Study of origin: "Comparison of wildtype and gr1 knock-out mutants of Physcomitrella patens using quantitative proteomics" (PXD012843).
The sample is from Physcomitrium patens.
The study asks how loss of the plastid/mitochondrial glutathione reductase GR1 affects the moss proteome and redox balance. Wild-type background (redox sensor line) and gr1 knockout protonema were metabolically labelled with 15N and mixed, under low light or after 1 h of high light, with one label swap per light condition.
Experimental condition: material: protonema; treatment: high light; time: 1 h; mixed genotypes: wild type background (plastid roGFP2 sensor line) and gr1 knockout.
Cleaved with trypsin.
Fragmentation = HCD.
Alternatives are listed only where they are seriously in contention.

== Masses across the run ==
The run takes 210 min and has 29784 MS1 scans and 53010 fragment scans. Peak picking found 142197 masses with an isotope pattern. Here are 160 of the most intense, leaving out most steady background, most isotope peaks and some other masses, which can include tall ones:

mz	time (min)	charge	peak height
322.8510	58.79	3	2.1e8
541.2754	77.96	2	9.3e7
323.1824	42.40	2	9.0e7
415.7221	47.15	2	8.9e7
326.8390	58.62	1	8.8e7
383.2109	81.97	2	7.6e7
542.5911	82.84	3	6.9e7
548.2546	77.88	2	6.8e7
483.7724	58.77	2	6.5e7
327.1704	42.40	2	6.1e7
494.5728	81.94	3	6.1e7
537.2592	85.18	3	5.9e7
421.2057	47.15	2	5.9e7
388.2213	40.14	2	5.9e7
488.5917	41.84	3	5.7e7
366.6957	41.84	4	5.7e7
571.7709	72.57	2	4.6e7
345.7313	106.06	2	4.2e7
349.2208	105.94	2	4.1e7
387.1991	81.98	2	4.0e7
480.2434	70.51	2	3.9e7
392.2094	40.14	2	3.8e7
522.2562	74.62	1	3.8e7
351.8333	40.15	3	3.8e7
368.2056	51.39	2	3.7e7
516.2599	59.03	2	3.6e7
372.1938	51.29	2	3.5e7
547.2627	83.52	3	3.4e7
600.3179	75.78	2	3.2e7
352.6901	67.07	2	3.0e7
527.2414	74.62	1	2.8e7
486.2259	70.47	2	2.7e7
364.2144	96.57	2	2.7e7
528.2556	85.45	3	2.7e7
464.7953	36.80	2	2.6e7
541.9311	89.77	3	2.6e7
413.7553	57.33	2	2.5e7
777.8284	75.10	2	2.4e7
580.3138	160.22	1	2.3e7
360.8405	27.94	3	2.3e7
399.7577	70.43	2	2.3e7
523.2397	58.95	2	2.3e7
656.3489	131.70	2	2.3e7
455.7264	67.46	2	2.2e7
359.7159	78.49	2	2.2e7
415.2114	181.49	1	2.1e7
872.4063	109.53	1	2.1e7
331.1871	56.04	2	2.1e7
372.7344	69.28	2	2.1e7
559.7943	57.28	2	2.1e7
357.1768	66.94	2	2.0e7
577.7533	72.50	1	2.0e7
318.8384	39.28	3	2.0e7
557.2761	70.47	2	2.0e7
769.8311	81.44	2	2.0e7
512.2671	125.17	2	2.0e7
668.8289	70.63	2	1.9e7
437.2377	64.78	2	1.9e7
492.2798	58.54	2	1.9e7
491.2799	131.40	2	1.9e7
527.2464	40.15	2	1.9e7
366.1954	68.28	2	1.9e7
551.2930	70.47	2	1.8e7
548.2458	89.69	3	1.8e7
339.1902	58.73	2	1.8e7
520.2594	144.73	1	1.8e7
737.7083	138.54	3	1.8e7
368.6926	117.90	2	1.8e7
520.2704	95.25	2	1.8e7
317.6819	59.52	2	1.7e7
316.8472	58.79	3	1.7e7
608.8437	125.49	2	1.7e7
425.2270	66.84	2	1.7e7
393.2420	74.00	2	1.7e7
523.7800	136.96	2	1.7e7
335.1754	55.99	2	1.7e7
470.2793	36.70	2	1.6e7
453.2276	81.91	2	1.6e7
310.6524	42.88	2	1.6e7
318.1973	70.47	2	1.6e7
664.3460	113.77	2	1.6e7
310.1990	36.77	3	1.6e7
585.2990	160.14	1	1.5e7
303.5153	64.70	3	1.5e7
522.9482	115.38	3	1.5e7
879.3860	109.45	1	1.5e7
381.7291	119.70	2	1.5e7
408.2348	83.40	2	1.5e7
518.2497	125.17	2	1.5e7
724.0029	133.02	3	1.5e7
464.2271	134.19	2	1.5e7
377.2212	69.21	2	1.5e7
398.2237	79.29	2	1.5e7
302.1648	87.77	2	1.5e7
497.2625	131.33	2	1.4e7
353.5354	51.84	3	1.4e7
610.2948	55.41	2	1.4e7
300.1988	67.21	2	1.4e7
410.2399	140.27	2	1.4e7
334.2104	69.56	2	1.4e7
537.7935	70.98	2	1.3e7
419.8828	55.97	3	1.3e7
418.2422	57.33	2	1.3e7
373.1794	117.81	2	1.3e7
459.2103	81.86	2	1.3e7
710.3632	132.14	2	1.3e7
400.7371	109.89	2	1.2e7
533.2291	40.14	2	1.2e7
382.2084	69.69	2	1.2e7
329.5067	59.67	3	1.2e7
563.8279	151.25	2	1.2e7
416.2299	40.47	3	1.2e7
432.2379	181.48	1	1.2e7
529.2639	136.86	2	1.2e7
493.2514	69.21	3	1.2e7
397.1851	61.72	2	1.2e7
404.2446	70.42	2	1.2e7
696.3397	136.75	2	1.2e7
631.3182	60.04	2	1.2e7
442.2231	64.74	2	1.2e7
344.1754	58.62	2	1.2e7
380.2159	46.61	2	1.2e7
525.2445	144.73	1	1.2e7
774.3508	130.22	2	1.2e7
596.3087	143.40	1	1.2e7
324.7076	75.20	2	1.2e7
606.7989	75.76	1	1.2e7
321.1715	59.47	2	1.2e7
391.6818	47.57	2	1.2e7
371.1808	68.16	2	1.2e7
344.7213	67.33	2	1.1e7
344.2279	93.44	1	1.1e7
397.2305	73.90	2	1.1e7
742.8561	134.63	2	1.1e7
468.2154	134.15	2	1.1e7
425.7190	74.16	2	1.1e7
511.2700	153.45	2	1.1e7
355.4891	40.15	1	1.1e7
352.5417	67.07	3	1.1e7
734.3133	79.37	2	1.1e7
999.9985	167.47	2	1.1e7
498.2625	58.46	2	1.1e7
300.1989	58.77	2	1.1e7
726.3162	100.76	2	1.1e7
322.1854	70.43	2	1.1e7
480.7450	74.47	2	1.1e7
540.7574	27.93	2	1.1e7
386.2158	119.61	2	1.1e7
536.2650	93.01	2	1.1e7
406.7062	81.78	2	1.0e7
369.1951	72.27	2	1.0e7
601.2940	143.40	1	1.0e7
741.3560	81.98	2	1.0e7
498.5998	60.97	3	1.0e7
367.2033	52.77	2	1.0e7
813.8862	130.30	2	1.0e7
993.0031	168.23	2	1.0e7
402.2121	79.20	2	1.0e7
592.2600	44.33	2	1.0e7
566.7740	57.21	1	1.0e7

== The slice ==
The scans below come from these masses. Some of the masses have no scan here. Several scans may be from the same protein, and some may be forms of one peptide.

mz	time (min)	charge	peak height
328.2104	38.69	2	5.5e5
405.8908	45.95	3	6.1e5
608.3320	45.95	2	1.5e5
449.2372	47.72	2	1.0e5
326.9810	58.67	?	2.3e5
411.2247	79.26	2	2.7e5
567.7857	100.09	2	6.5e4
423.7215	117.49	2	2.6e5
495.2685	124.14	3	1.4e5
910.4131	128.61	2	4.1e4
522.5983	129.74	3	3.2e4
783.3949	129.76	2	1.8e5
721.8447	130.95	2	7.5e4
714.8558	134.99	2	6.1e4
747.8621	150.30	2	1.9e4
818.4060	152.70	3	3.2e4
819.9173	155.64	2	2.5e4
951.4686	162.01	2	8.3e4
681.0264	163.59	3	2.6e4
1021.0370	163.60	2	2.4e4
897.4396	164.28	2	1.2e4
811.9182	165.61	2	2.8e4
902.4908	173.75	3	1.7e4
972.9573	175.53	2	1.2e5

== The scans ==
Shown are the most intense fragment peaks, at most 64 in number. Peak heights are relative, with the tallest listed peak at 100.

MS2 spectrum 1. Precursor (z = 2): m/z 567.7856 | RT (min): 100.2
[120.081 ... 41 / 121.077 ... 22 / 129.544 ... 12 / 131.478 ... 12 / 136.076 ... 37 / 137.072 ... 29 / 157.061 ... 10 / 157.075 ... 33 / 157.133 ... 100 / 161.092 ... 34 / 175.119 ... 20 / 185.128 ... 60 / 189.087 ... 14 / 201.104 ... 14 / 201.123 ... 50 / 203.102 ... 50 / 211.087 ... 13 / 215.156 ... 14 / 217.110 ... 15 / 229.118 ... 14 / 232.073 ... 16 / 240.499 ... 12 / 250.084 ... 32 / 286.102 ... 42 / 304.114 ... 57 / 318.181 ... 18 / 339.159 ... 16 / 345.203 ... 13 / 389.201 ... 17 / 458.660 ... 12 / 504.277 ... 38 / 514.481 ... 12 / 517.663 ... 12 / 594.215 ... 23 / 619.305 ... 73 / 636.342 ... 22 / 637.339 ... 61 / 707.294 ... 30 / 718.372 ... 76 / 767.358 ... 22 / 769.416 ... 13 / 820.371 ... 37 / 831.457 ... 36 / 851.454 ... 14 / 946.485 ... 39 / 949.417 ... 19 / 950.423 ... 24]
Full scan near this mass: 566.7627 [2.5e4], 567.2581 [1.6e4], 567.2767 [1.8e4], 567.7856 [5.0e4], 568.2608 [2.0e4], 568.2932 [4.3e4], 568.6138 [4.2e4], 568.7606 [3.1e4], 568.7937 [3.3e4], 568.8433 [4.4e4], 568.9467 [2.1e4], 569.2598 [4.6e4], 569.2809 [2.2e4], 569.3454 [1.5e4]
Plausible peptides:
1. TSDIVDSIER [99%]
Marked peaks:
m/z 161.09: a2
m/z 175.12: y1
m/z 189.09: b2
m/z 286.10: b3-H2O
m/z 304.11: b3
m/z 504.28: y4
m/z 619.31: y5
m/z 718.37: y6
m/z 831.46: y7
m/z 946.49: y8

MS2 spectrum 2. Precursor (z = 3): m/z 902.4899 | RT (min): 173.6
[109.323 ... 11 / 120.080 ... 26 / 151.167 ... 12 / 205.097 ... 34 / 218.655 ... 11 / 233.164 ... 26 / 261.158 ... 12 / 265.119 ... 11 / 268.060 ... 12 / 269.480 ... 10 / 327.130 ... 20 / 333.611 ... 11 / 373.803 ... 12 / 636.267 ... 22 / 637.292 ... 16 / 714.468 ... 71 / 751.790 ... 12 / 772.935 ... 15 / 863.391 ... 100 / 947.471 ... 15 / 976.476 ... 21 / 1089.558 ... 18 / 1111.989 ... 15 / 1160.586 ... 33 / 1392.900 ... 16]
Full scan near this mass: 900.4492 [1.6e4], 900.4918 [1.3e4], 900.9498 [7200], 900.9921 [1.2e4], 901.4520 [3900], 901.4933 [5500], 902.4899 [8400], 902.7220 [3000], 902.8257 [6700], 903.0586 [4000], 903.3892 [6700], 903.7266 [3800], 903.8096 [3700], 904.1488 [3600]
Plausible peptides:
1. FLLALRPPPNPDNVALLPEGFEER with an M+1 precursor [90%]
Marked peaks:
m/z 120.08: Imm-F
m/z 205.10: internal-GF
m/z 233.16: a2
m/z 261.16: b2
m/z 327.13: internal-NPD
m/z 637.29: y5
m/z 714.47: b6
m/z 772.94: b14++
m/z 863.39: y7
m/z 947.47: y17++
m/z 976.48: y8
m/z 1089.56: y9
m/z 1160.59: y10

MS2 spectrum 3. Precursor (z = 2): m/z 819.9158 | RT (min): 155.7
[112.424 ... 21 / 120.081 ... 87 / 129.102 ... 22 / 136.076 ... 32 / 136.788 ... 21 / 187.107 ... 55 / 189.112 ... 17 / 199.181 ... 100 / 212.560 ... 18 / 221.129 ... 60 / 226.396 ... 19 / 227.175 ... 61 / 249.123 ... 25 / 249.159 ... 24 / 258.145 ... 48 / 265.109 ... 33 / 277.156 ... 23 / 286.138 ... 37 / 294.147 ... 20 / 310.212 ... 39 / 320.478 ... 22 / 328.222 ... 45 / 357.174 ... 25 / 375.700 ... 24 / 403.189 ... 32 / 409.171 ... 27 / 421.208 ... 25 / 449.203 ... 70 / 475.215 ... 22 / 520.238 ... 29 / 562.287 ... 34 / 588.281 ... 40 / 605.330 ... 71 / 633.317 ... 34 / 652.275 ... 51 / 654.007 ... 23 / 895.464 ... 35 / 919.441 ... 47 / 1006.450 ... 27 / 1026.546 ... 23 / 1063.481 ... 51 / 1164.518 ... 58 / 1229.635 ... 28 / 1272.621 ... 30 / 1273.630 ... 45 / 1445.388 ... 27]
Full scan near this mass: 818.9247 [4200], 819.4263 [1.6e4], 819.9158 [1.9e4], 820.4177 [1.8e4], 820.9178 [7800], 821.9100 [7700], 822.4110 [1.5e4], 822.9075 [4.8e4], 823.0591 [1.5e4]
Plausible peptides:
1. LLTFTGSGPIGWDM[Oxidation]K [99%]
Marked peaks:
m/z 120.08: Imm-F
m/z 129.10: y1-H2O
m/z 199.18: a2
m/z 227.18: b2
m/z 294.15: y2
m/z 310.21: b3-H2O
m/z 328.22: b3
m/z 409.17: y3
m/z 652.28: y5
m/z 919.44: y8
m/z 1006.45: y9
m/z 1026.55: b11-H2O
m/z 1063.48: y10
m/z 1164.52: y11

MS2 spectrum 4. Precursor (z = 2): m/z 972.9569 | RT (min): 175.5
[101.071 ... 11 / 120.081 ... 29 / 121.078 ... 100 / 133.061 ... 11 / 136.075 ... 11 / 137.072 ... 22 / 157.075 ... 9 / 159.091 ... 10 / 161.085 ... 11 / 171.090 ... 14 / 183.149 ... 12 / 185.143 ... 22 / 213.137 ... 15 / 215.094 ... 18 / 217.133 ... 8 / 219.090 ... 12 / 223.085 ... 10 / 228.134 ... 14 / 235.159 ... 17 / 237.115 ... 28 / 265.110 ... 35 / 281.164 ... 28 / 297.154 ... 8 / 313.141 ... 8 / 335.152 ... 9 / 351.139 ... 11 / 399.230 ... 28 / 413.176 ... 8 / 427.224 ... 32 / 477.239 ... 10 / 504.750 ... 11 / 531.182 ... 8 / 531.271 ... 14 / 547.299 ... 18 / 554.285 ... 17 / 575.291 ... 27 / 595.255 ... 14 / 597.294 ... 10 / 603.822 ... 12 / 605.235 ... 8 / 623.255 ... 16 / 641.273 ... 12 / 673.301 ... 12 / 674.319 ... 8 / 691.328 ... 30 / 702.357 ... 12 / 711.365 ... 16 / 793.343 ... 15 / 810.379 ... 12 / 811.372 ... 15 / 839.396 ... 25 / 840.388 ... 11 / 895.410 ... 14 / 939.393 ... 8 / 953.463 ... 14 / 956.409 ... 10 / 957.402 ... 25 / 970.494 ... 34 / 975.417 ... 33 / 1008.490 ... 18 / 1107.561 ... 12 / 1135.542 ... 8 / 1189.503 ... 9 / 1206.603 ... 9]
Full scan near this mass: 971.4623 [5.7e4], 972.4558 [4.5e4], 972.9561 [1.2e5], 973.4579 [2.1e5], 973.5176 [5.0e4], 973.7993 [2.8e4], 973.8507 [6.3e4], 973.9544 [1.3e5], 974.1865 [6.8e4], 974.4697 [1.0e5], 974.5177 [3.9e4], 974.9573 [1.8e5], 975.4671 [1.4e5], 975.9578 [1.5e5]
Plausible peptides: unidentified

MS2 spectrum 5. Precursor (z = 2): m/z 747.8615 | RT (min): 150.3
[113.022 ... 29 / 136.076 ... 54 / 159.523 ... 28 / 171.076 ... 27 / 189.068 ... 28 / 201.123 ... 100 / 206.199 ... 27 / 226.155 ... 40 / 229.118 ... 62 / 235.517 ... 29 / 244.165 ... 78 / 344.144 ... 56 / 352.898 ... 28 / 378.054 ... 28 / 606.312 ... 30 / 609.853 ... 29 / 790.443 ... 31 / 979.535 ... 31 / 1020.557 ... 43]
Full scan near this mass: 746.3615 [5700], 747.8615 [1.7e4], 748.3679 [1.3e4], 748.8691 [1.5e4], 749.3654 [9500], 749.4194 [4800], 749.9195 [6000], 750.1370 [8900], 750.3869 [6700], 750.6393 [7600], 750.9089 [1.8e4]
Plausible peptides:
1. DLDMTETFGVAAPK [90%]
Marked peaks:
m/z 201.12: a2
m/z 226.16: y2-H2O
m/z 229.12: b2
m/z 244.17: y2
m/z 344.14: b3
m/z 790.44: y8

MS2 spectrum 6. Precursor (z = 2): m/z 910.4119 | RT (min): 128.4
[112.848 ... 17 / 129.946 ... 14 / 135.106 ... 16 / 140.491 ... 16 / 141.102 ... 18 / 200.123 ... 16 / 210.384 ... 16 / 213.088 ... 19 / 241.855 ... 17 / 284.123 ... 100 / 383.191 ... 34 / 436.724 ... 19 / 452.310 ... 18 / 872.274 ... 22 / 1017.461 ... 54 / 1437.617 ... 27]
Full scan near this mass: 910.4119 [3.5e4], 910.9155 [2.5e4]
Plausible peptides:
1. DPAVYEQPEEFNPER [90%]
Marked peaks:
m/z 213.09: b2
m/z 284.12: b3
m/z 383.19: b4
m/z 1017.46: y8
m/z 1437.62: y11

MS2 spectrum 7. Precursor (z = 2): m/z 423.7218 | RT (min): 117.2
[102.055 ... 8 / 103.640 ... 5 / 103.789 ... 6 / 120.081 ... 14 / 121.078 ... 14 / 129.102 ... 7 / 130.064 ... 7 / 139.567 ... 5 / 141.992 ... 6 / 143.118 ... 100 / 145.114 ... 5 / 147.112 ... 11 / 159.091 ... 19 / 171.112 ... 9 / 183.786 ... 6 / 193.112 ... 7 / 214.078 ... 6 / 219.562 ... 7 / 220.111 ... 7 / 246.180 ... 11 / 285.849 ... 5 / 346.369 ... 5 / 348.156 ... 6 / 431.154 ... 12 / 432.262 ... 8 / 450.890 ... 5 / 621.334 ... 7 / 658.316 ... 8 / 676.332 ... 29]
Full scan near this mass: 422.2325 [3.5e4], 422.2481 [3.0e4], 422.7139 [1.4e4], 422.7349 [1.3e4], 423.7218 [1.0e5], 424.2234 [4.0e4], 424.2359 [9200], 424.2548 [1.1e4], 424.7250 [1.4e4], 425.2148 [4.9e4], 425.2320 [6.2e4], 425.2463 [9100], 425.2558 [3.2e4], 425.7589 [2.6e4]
Plausible peptides:
1. GIEDWVK [85%]
2. another sequence or form [15%]
Marked peaks:
m/z 102.06: Imm-E
m/z 129.10: y1-H2O
m/z 143.12: a2
m/z 147.11: y1
m/z 159.09: Imm-W
m/z 171.11: b2
m/z 246.18: y2
m/z 431.15: internal-EDW
m/z 432.26: y3
m/z 658.32: y5-H2O
m/z 676.33: y5

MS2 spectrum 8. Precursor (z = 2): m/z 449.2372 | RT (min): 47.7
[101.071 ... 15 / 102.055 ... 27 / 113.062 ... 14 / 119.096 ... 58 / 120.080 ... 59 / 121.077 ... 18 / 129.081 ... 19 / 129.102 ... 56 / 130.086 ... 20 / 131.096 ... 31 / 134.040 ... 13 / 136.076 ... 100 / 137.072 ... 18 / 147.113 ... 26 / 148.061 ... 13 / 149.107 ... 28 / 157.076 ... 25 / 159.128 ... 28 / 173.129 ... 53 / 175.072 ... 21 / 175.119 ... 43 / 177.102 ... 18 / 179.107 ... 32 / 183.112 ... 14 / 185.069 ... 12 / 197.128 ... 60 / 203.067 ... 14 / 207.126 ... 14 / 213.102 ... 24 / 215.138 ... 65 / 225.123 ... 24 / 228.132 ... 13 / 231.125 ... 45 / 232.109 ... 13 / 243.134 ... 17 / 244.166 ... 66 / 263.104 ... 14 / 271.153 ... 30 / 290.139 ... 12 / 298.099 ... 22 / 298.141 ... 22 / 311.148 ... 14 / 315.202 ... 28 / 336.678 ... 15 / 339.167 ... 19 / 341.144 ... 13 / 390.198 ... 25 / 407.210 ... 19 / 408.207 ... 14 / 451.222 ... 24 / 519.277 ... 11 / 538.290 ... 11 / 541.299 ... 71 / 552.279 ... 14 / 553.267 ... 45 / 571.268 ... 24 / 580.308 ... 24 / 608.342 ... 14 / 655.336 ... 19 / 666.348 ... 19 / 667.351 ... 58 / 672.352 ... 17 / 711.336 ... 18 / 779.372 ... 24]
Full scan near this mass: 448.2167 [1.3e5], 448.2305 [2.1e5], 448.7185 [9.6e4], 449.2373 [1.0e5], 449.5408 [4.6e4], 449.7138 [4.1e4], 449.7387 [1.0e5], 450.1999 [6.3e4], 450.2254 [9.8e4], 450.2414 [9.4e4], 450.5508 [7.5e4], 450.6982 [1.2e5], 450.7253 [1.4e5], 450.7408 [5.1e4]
Plausible peptides:
1. ELNPEAPK [80%]
2. another sequence or form [20%]
Marked peaks:
m/z 102.06: a1
m/z 129.10: y1-H2O
m/z 130.09: y1-NH3
m/z 147.11: y1
m/z 215.14: a2
m/z 225.12: b2-H2O
m/z 243.13: b2
m/z 244.17: y2
m/z 271.15: y5++
m/z 298.14: internal-PEA
m/z 315.20: y3
m/z 339.17: b3-H2O
m/z 341.14: internal-NPE
m/z 541.30: y5
m/z 655.34: y6

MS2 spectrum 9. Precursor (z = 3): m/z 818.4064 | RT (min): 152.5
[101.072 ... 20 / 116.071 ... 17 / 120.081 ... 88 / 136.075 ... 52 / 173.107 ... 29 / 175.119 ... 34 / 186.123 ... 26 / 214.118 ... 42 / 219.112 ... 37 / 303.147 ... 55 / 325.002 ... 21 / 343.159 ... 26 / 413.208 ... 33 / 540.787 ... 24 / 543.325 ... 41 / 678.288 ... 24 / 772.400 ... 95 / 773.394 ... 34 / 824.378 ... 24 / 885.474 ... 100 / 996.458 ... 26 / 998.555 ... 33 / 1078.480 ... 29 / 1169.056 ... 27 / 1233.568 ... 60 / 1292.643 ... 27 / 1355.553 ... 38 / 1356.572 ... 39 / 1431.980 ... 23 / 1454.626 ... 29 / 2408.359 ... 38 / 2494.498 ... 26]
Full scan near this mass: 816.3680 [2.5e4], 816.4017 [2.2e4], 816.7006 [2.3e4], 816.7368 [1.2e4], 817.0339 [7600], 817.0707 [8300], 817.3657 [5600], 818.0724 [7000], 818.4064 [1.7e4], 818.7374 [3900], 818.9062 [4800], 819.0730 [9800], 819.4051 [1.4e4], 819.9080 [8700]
Plausible peptides:
1. AFYAFEHM[Oxidation]EVGGVILNDSPALR with an M+1 precursor [90%]
Marked peaks:
m/z 120.08: Imm-F
m/z 136.08: Imm-Y
m/z 175.12: y1
m/z 214.12: internal-VGG
m/z 219.11: b2
m/z 343.16: internal-LND
m/z 543.33: y5
m/z 678.29: b12++
m/z 772.40: y7
m/z 885.47: y8
m/z 998.56: y9
m/z 1355.55: b12
m/z 1454.63: b13

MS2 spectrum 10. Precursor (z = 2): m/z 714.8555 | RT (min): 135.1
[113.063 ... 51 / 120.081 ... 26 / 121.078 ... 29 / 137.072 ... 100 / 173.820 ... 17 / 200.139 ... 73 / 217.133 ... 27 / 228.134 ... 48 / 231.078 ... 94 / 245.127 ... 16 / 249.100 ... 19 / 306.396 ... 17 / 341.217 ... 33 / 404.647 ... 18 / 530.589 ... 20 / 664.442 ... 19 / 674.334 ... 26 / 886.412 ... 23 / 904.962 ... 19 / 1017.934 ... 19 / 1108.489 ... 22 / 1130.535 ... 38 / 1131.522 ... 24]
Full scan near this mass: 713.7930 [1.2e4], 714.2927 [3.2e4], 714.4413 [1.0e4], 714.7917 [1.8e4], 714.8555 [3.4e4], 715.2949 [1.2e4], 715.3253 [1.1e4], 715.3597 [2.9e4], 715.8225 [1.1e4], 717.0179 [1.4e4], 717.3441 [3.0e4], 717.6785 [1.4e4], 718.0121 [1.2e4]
Plausible peptides:
1. NIAPFPDPVDESK [90%]
Marked peaks:
m/z 120.08: Imm-F
m/z 200.14: a2
m/z 228.13: b2
m/z 674.33: y6
m/z 886.41: y8
m/z 1130.54: y10

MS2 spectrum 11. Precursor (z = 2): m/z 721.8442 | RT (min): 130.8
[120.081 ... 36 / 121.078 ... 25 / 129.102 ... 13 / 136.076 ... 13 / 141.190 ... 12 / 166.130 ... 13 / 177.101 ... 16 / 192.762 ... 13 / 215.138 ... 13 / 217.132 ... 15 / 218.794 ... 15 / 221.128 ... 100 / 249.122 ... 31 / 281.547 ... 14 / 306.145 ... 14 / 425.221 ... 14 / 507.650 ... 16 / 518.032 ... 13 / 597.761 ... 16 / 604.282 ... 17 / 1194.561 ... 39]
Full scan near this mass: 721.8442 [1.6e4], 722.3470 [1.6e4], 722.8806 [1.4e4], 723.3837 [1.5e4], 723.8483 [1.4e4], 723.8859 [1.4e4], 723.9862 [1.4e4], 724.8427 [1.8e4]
Plausible peptides:
1. TFGFDTAVEEAQK [90%]
Marked peaks:
m/z 120.08: Imm-F
m/z 129.10: y1-H2O
m/z 221.13: a2
m/z 249.12: b2
m/z 306.15: b3
m/z 604.28: y5
m/z 1194.56: y11

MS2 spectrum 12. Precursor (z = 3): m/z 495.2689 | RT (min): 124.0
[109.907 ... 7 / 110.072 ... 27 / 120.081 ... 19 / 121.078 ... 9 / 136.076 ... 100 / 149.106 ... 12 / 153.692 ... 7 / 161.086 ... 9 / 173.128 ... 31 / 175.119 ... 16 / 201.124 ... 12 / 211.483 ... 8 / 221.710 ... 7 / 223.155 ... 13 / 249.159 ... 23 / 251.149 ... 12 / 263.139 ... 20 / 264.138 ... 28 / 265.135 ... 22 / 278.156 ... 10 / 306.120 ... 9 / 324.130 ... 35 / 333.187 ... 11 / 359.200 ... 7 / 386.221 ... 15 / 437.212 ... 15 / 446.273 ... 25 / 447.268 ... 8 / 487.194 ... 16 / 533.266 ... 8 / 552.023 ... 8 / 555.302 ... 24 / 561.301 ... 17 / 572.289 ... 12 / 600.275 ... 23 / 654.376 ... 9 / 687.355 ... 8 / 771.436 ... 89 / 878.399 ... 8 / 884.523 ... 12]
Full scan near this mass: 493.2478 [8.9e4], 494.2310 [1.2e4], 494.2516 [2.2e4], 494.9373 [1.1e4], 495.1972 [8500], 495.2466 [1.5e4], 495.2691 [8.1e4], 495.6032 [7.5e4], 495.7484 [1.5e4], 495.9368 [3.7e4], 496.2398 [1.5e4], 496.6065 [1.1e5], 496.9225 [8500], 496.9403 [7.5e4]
Plausible peptides:
1. IYGEHIPLDISAR [99%]
Marked peaks:
m/z 110.07: Imm-H
m/z 136.08: Imm-Y
m/z 173.13: internal-IS-CO
m/z 175.12: y1
m/z 201.12: internal-IS
m/z 223.16: internal-HI-CO
m/z 249.16: a2
m/z 251.15: internal-HI
m/z 306.12: internal-GEH-H2O
m/z 324.13: internal-GEH
m/z 333.19: y3
m/z 386.22: y7++
m/z 437.21: internal-GEHI
m/z 446.27: y4
m/z 487.19: internal-YGEH
m/z 561.30: y5
m/z 600.28: b5
m/z 771.44: y7
m/z 884.52: y8

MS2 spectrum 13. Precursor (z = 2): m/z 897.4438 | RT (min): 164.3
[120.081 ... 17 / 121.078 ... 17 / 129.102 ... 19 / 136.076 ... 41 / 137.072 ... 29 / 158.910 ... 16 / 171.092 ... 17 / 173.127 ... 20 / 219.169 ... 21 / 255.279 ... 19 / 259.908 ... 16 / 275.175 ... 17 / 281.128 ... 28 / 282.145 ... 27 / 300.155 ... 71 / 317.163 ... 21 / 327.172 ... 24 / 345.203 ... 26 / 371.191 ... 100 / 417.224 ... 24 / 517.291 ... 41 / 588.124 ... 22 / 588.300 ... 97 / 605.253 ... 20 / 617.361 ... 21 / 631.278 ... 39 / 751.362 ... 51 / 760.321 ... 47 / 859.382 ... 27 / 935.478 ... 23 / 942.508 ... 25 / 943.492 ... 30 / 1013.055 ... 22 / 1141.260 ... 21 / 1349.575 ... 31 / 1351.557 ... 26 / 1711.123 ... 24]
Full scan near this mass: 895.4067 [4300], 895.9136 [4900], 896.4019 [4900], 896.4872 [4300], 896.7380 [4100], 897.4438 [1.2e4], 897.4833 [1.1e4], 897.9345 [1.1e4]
Plausible peptides:
1. [Acetyl]-GSIAMEEVAIYPSEQK [90%]
Marked peaks:
m/z 129.10: y1-H2O
m/z 136.08: Imm-Y
m/z 275.18: y2
m/z 282.15: b3-H2O
m/z 300.16: b3
m/z 371.19: b4
m/z 588.30: y5
m/z 631.28: b6
m/z 751.36: y6
m/z 760.32: b7
m/z 859.38: b8
m/z 935.48: y8

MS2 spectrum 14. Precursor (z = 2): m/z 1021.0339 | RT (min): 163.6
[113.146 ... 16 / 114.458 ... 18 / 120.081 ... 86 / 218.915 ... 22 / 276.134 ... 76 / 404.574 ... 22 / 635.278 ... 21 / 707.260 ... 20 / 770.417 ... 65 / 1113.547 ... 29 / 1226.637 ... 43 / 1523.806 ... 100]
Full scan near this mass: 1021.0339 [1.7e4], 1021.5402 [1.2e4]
Plausible peptides:
1. GAFIEPTVIEDVPIEANAR [90%]
Marked peaks:
m/z 120.08: Imm-F
m/z 276.13: b3
m/z 770.42: y7
m/z 1113.55: y10
m/z 1226.64: y11
m/z 1523.81: y14

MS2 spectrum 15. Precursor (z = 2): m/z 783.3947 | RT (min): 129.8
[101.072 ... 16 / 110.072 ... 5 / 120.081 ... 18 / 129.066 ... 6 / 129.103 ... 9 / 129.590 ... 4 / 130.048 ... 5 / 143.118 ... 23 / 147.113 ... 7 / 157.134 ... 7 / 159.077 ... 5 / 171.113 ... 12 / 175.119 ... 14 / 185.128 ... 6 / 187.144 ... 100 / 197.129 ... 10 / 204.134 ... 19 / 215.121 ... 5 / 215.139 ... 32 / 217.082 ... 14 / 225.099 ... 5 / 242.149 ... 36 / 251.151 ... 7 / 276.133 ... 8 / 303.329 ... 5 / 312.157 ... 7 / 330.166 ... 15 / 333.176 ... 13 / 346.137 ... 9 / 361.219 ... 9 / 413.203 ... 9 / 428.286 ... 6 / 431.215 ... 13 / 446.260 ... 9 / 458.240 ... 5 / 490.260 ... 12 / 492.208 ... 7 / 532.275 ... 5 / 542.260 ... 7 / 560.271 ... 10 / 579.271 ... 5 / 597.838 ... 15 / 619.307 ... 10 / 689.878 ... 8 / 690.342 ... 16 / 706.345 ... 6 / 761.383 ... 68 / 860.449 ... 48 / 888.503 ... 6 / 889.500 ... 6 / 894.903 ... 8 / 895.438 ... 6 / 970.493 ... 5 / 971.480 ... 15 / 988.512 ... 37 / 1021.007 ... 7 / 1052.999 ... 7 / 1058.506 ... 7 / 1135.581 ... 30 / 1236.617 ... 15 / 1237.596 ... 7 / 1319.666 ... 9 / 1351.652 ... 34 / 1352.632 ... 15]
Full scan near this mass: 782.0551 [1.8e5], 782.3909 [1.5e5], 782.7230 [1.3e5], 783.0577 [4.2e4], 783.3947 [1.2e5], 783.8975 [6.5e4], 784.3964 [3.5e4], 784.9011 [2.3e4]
Plausible peptides:
1. TIDTFQVAAEESVR [99%]
Marked peaks:
m/z 101.07: Imm-Q
m/z 120.08: Imm-F
m/z 143.12: internal-VA-CO
m/z 171.11: internal-VA
m/z 175.12: y1
m/z 187.14: a2
m/z 197.13: b2-H2O
m/z 215.14: b2
m/z 217.08: internal-DT
m/z 276.13: internal-FQ
m/z 312.16: b3-H2O
m/z 330.17: b3
m/z 361.22: y3
m/z 413.20: b4-H2O
m/z 431.22: b4
m/z 490.26: y4
m/z 492.21: internal-DTFQ
m/z 560.27: b5-H2O
m/z 619.31: y5
m/z 690.34: y6
m/z 706.35: b6
m/z 761.38: y7
m/z 860.45: y8
m/z 970.49: y9-H2O
m/z 971.48: y9-NH3
m/z 988.51: y9
m/z 1058.51: b10-H2O
m/z 1135.58: y10
m/z 1236.62: y11
m/z 1351.65: y12
Another precursor seems to contribute: AGLADQM[Oxidation]SHVSTGGGASLELLEGK [z=3] - b2 129.07, y1 147.11, y2 204.13, b3 242.15, y3 333.18, y4 446.26, y8 888.50

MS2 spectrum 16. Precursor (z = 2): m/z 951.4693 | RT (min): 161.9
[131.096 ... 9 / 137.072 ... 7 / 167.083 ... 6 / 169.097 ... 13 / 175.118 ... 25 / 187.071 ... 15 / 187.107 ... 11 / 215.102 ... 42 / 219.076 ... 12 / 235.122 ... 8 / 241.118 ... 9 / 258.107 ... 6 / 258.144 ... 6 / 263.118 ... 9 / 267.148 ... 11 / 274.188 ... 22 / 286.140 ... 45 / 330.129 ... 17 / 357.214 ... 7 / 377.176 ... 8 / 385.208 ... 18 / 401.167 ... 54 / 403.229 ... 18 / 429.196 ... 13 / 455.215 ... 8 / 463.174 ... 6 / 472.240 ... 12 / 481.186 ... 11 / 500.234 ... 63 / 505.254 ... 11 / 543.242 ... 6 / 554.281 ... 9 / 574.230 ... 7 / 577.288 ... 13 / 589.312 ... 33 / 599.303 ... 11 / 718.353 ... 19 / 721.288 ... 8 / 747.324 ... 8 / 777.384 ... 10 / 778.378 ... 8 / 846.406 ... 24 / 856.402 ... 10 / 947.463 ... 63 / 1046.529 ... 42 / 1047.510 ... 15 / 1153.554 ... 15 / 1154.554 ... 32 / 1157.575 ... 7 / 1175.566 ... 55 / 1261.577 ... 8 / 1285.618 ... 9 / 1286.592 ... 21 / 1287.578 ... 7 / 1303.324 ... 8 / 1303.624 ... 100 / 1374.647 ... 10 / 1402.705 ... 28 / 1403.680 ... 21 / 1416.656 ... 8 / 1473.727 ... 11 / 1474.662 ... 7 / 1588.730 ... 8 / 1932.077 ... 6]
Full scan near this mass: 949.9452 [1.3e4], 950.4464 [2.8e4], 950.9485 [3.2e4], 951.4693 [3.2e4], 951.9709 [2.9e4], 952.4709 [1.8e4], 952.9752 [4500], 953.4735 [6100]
Plausible peptides:
1. VDVDAVQEVTQEWEVR [99%]
Marked peaks:
m/z 175.12: y1
m/z 187.07: internal-DA
m/z 187.11: a2
m/z 215.10: b2
m/z 258.11: internal-QE
m/z 274.19: y2
m/z 286.14: internal-VDA
m/z 330.13: internal-DVD
m/z 385.21: internal-VDAV
m/z 401.17: internal-DVDA
m/z 403.23: y3
m/z 429.20: b4
m/z 472.24: a5
m/z 500.23: b5
m/z 589.31: y4
m/z 599.30: b6
m/z 718.35: y5
m/z 846.41: y6
m/z 856.40: b8
m/z 947.46: y7
m/z 1046.53: y8
m/z 1175.57: y9
m/z 1285.62: y10-H2O
m/z 1286.59: y10-NH3
m/z 1303.62: y10
m/z 1402.71: y11
m/z 1473.73: y12

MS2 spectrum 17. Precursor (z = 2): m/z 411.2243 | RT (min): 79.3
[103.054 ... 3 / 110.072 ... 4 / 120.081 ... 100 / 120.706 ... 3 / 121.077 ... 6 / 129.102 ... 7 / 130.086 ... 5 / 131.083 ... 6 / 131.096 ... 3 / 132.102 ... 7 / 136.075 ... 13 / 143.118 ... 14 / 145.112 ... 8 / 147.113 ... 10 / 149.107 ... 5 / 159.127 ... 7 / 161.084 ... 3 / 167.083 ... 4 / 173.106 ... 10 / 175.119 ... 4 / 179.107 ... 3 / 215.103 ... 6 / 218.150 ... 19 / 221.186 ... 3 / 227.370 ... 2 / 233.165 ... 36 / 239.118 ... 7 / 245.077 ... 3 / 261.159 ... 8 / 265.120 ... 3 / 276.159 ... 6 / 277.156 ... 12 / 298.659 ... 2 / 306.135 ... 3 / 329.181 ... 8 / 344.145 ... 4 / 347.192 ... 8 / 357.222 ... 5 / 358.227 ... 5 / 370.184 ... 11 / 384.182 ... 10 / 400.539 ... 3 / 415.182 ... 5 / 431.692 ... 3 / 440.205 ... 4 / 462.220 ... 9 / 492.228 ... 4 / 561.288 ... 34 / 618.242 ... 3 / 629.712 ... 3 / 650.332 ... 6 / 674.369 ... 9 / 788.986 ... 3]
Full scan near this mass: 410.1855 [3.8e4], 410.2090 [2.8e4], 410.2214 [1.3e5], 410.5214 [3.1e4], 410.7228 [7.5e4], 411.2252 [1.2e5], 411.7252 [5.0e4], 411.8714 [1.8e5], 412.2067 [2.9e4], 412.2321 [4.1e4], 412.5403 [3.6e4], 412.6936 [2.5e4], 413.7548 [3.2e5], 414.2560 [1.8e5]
Plausible peptides:
1. FLVDEAK [99%]
Marked peaks:
m/z 120.08: Imm-F
m/z 129.10: y1-H2O
m/z 130.09: y1-NH3
m/z 147.11: y1
m/z 215.10: internal-VD
m/z 218.15: y2
m/z 233.17: a2
m/z 245.08: internal-DE
m/z 261.16: b2
m/z 329.18: y3-H2O
m/z 344.15: internal-VDE
m/z 347.19: y3
m/z 415.18: internal-VDEA
m/z 462.22: y4
m/z 561.29: y5
m/z 674.37: y6

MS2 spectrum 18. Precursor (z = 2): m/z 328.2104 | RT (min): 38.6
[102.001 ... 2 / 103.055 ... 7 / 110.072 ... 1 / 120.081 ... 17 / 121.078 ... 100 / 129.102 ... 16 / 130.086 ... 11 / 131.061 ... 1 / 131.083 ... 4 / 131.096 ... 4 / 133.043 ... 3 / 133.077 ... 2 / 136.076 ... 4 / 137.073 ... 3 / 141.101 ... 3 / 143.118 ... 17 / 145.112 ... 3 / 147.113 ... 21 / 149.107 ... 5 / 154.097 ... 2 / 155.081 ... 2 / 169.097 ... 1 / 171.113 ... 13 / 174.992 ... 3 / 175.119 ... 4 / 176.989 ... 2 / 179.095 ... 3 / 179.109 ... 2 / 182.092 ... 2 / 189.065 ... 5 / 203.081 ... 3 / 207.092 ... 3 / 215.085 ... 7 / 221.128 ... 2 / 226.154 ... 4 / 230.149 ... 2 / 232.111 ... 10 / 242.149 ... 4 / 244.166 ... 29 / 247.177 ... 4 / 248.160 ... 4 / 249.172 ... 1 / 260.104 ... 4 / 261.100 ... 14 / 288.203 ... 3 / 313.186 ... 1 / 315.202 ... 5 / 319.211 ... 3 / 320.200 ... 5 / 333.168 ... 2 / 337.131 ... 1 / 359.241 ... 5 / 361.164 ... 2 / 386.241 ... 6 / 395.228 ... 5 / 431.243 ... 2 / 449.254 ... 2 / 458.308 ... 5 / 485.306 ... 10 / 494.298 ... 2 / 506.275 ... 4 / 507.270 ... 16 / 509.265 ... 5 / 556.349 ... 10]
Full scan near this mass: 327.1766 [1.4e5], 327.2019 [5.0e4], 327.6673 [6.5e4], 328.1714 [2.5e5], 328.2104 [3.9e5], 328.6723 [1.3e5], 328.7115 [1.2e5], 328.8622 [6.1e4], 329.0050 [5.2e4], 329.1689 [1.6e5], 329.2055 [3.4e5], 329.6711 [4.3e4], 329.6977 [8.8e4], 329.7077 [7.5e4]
Plausible peptides:
1. VAVAAPK [99%]
Marked peaks:
m/z 129.10: y1-H2O
m/z 130.09: y1-NH3
m/z 143.12: a2
m/z 147.11: y1
m/z 171.11: b2
m/z 226.15: y2-H2O
m/z 242.15: internal-AVA
m/z 244.17: y2
m/z 313.19: internal-AVAA
m/z 315.20: y3
m/z 386.24: y4
m/z 485.31: y5
m/z 556.35: y6

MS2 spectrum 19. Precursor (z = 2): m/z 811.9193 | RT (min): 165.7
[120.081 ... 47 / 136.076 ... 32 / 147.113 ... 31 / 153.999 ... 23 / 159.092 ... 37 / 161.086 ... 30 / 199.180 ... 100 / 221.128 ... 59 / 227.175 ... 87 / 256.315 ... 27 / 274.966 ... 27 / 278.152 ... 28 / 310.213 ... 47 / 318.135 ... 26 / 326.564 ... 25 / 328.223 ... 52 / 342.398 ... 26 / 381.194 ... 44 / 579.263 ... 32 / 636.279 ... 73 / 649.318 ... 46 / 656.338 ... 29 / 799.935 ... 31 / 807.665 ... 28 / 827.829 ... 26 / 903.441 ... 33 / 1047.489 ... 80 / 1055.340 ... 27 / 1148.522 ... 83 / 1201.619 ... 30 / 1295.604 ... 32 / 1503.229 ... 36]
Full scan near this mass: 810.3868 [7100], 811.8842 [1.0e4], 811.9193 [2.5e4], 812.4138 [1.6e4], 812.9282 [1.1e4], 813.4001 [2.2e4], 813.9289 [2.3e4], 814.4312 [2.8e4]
Relative to scan 3, this peptide measures about 15.99 Da lighter. The peaks in common include scan 3's b2 and b3. Shifted by that mass: scan 3's y2 to 278.15, y5 to 636.28, y8 to 903.44, y10 to 1047.49.
Plausible peptides:
1. LLTFTGSGPIGWDMK [99%]
Marked peaks:
m/z 120.08: Imm-F
m/z 147.11: y1
m/z 159.09: Imm-W
m/z 199.18: a2
m/z 227.18: b2
m/z 278.15: y2
m/z 310.21: b3-H2O
m/z 328.22: b3
m/z 579.26: y4
m/z 636.28: y5
m/z 903.44: y8
m/z 1047.49: y10
m/z 1295.60: y12

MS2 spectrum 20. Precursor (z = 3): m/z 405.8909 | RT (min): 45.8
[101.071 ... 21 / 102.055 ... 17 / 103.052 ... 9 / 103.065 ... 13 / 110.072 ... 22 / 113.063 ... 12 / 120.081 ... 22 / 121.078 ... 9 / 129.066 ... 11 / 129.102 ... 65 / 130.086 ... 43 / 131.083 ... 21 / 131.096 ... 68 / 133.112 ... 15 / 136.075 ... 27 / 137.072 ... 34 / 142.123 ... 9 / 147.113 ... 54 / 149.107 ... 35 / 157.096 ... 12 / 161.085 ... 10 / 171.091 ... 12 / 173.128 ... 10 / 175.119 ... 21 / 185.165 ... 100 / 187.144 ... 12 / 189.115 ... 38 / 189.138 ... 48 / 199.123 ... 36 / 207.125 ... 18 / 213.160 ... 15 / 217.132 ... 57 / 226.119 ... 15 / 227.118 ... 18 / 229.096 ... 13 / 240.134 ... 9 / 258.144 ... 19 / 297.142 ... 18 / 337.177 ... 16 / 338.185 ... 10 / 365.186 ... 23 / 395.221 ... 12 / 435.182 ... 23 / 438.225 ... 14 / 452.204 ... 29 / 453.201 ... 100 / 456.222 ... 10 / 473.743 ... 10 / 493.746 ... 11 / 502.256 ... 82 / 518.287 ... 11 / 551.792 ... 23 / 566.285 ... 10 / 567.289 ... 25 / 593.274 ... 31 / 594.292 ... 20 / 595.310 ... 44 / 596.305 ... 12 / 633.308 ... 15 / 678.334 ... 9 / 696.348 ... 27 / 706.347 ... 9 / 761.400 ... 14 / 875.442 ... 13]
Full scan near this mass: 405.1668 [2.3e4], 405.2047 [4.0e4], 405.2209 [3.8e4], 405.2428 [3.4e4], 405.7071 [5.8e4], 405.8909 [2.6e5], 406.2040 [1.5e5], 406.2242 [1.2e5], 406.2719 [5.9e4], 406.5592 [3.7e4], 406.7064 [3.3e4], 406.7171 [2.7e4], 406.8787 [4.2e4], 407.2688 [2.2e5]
Plausible peptides:
1. IVGANKDELEK [99%]
Marked peaks:
m/z 102.06: Imm-E
m/z 129.10: y1-H2O
m/z 130.09: y1-NH3
m/z 147.11: y1
m/z 185.17: a2
m/z 213.16: b2
m/z 258.14: y2-H2O
m/z 438.23: y7++
m/z 473.74: y8++
m/z 493.75: y9-NH3++
m/z 502.26: y9++
m/z 518.29: y4
m/z 551.79: y10++
m/z 633.31: y5
m/z 761.40: y6
m/z 875.44: y7

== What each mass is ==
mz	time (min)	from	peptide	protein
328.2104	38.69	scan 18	VAVAAPK	30S ribosomal protein 3, chloroplastic (A0A2K1J6X4)
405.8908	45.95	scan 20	IVGANKDELEK	Thioredoxin domain-containing protein (A0A7I4BVA0)
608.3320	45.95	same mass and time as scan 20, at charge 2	IVGANKDELEK	Thioredoxin domain-containing protein (A0A7I4BVA0)
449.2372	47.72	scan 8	ELNPEAPK (uncertain)	Uncharacterized protein (A0A2K1KUS0), if the peptide is right
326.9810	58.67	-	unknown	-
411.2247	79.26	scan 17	FLVDEAK	Glycosyltransferase (A0A2K1JTG9)
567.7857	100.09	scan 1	TSDIVDSIER	ATP-dependent 6-phosphofructokinase (A0A2K1IV42)
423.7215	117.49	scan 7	GIEDWVK	NADP-dependent glyceraldehyde-3-phosphate dehydrogenase (A9SS48)
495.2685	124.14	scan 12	IYGEHIPLDISAR	NADP-dependent glyceraldehyde-3-phosphate dehydrogenase (A9SS48)
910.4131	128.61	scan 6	DPAVYEQPEEFNPER	Cytochrome P450 (A9TW51)
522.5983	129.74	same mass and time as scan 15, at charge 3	TIDTFQVAAEESVR	NADP-dependent glyceraldehyde-3-phosphate dehydrogenase (A9SS48)
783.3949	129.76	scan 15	TIDTFQVAAEESVR	NADP-dependent glyceraldehyde-3-phosphate dehydrogenase (A9SS48)
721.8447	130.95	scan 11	TFGFDTAVEEAQK	ATP-dependent 6-phosphofructokinase (A0A2K1IV42)
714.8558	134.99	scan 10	NIAPFPDPVDESK	Uncharacterized protein (A0A2K1KUS0)
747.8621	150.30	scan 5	DLDMTETFGVAAPK	Cytochrome P450 (A9TW51)
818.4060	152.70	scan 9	AFYAFEHM[Oxidation]EVGGVILNDSPALR with an M+1 precursor	NADP-dependent glyceraldehyde-3-phosphate dehydrogenase (A9SS48)
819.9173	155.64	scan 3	LLTFTGSGPIGWDM[Oxidation]K	NADP-dependent glyceraldehyde-3-phosphate dehydrogenase (A9SS48)
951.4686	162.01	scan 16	VDVDAVQEVTQEWEVR	Thioredoxin domain-containing protein (A0A7I4BVA0)
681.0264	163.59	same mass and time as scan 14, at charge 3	GAFIEPTVIEDVPIEANAR	NADP-dependent glyceraldehyde-3-phosphate dehydrogenase (A9SS48)
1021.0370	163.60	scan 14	GAFIEPTVIEDVPIEANAR	NADP-dependent glyceraldehyde-3-phosphate dehydrogenase (A9SS48)
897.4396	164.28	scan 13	[Acetyl]-GSIAMEEVAIYPSEQK	Glycosyltransferase (A0A2K1JTG9)
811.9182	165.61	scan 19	LLTFTGSGPIGWDMK	NADP-dependent glyceraldehyde-3-phosphate dehydrogenase (A9SS48)
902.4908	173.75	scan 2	FLLALRPPPNPDNVALLPEGFEER with an M+1 precursor	Glycosyltransferase (A0A2K1JTG9)
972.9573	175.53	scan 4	unknown	-

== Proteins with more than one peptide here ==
- Scans 1 and 11: 2 peptides of ATP-dependent 6-phosphofructokinase (LOC112273596, A0A2K1IV42). These scans cover residues 264-273 and 324-336 of its 544 residues.
- Scans 2, 13 and 17: 3 peptides of Glycosyltransferase (LOC112288752, A0A2K1JTG9). These scans cover residues 2-17, 326-349 and 409-415 of its 500 residues.
- Scans 3, 7, 9, 12, 14, 15 and 19: 6 peptides of NADP-dependent glyceraldehyde-3-phosphate dehydrogenase (LOC112284313, A9SS48). These scans cover residues 122-148, 242-256, 352-358, 375-393 and 436-457 of its 497 residues.
- Scans 5 and 6: 2 peptides of Cytochrome P450 (LOC112274259, A9TW51). These scans cover residues 427-441 and 501-514 of its 531 residues.
- Scans 16 and 20: 2 peptides of Thioredoxin domain-containing protein (LOC112279564, A0A7I4BVA0). These scans cover residues 83-98 and 115-125 of its 139 residues.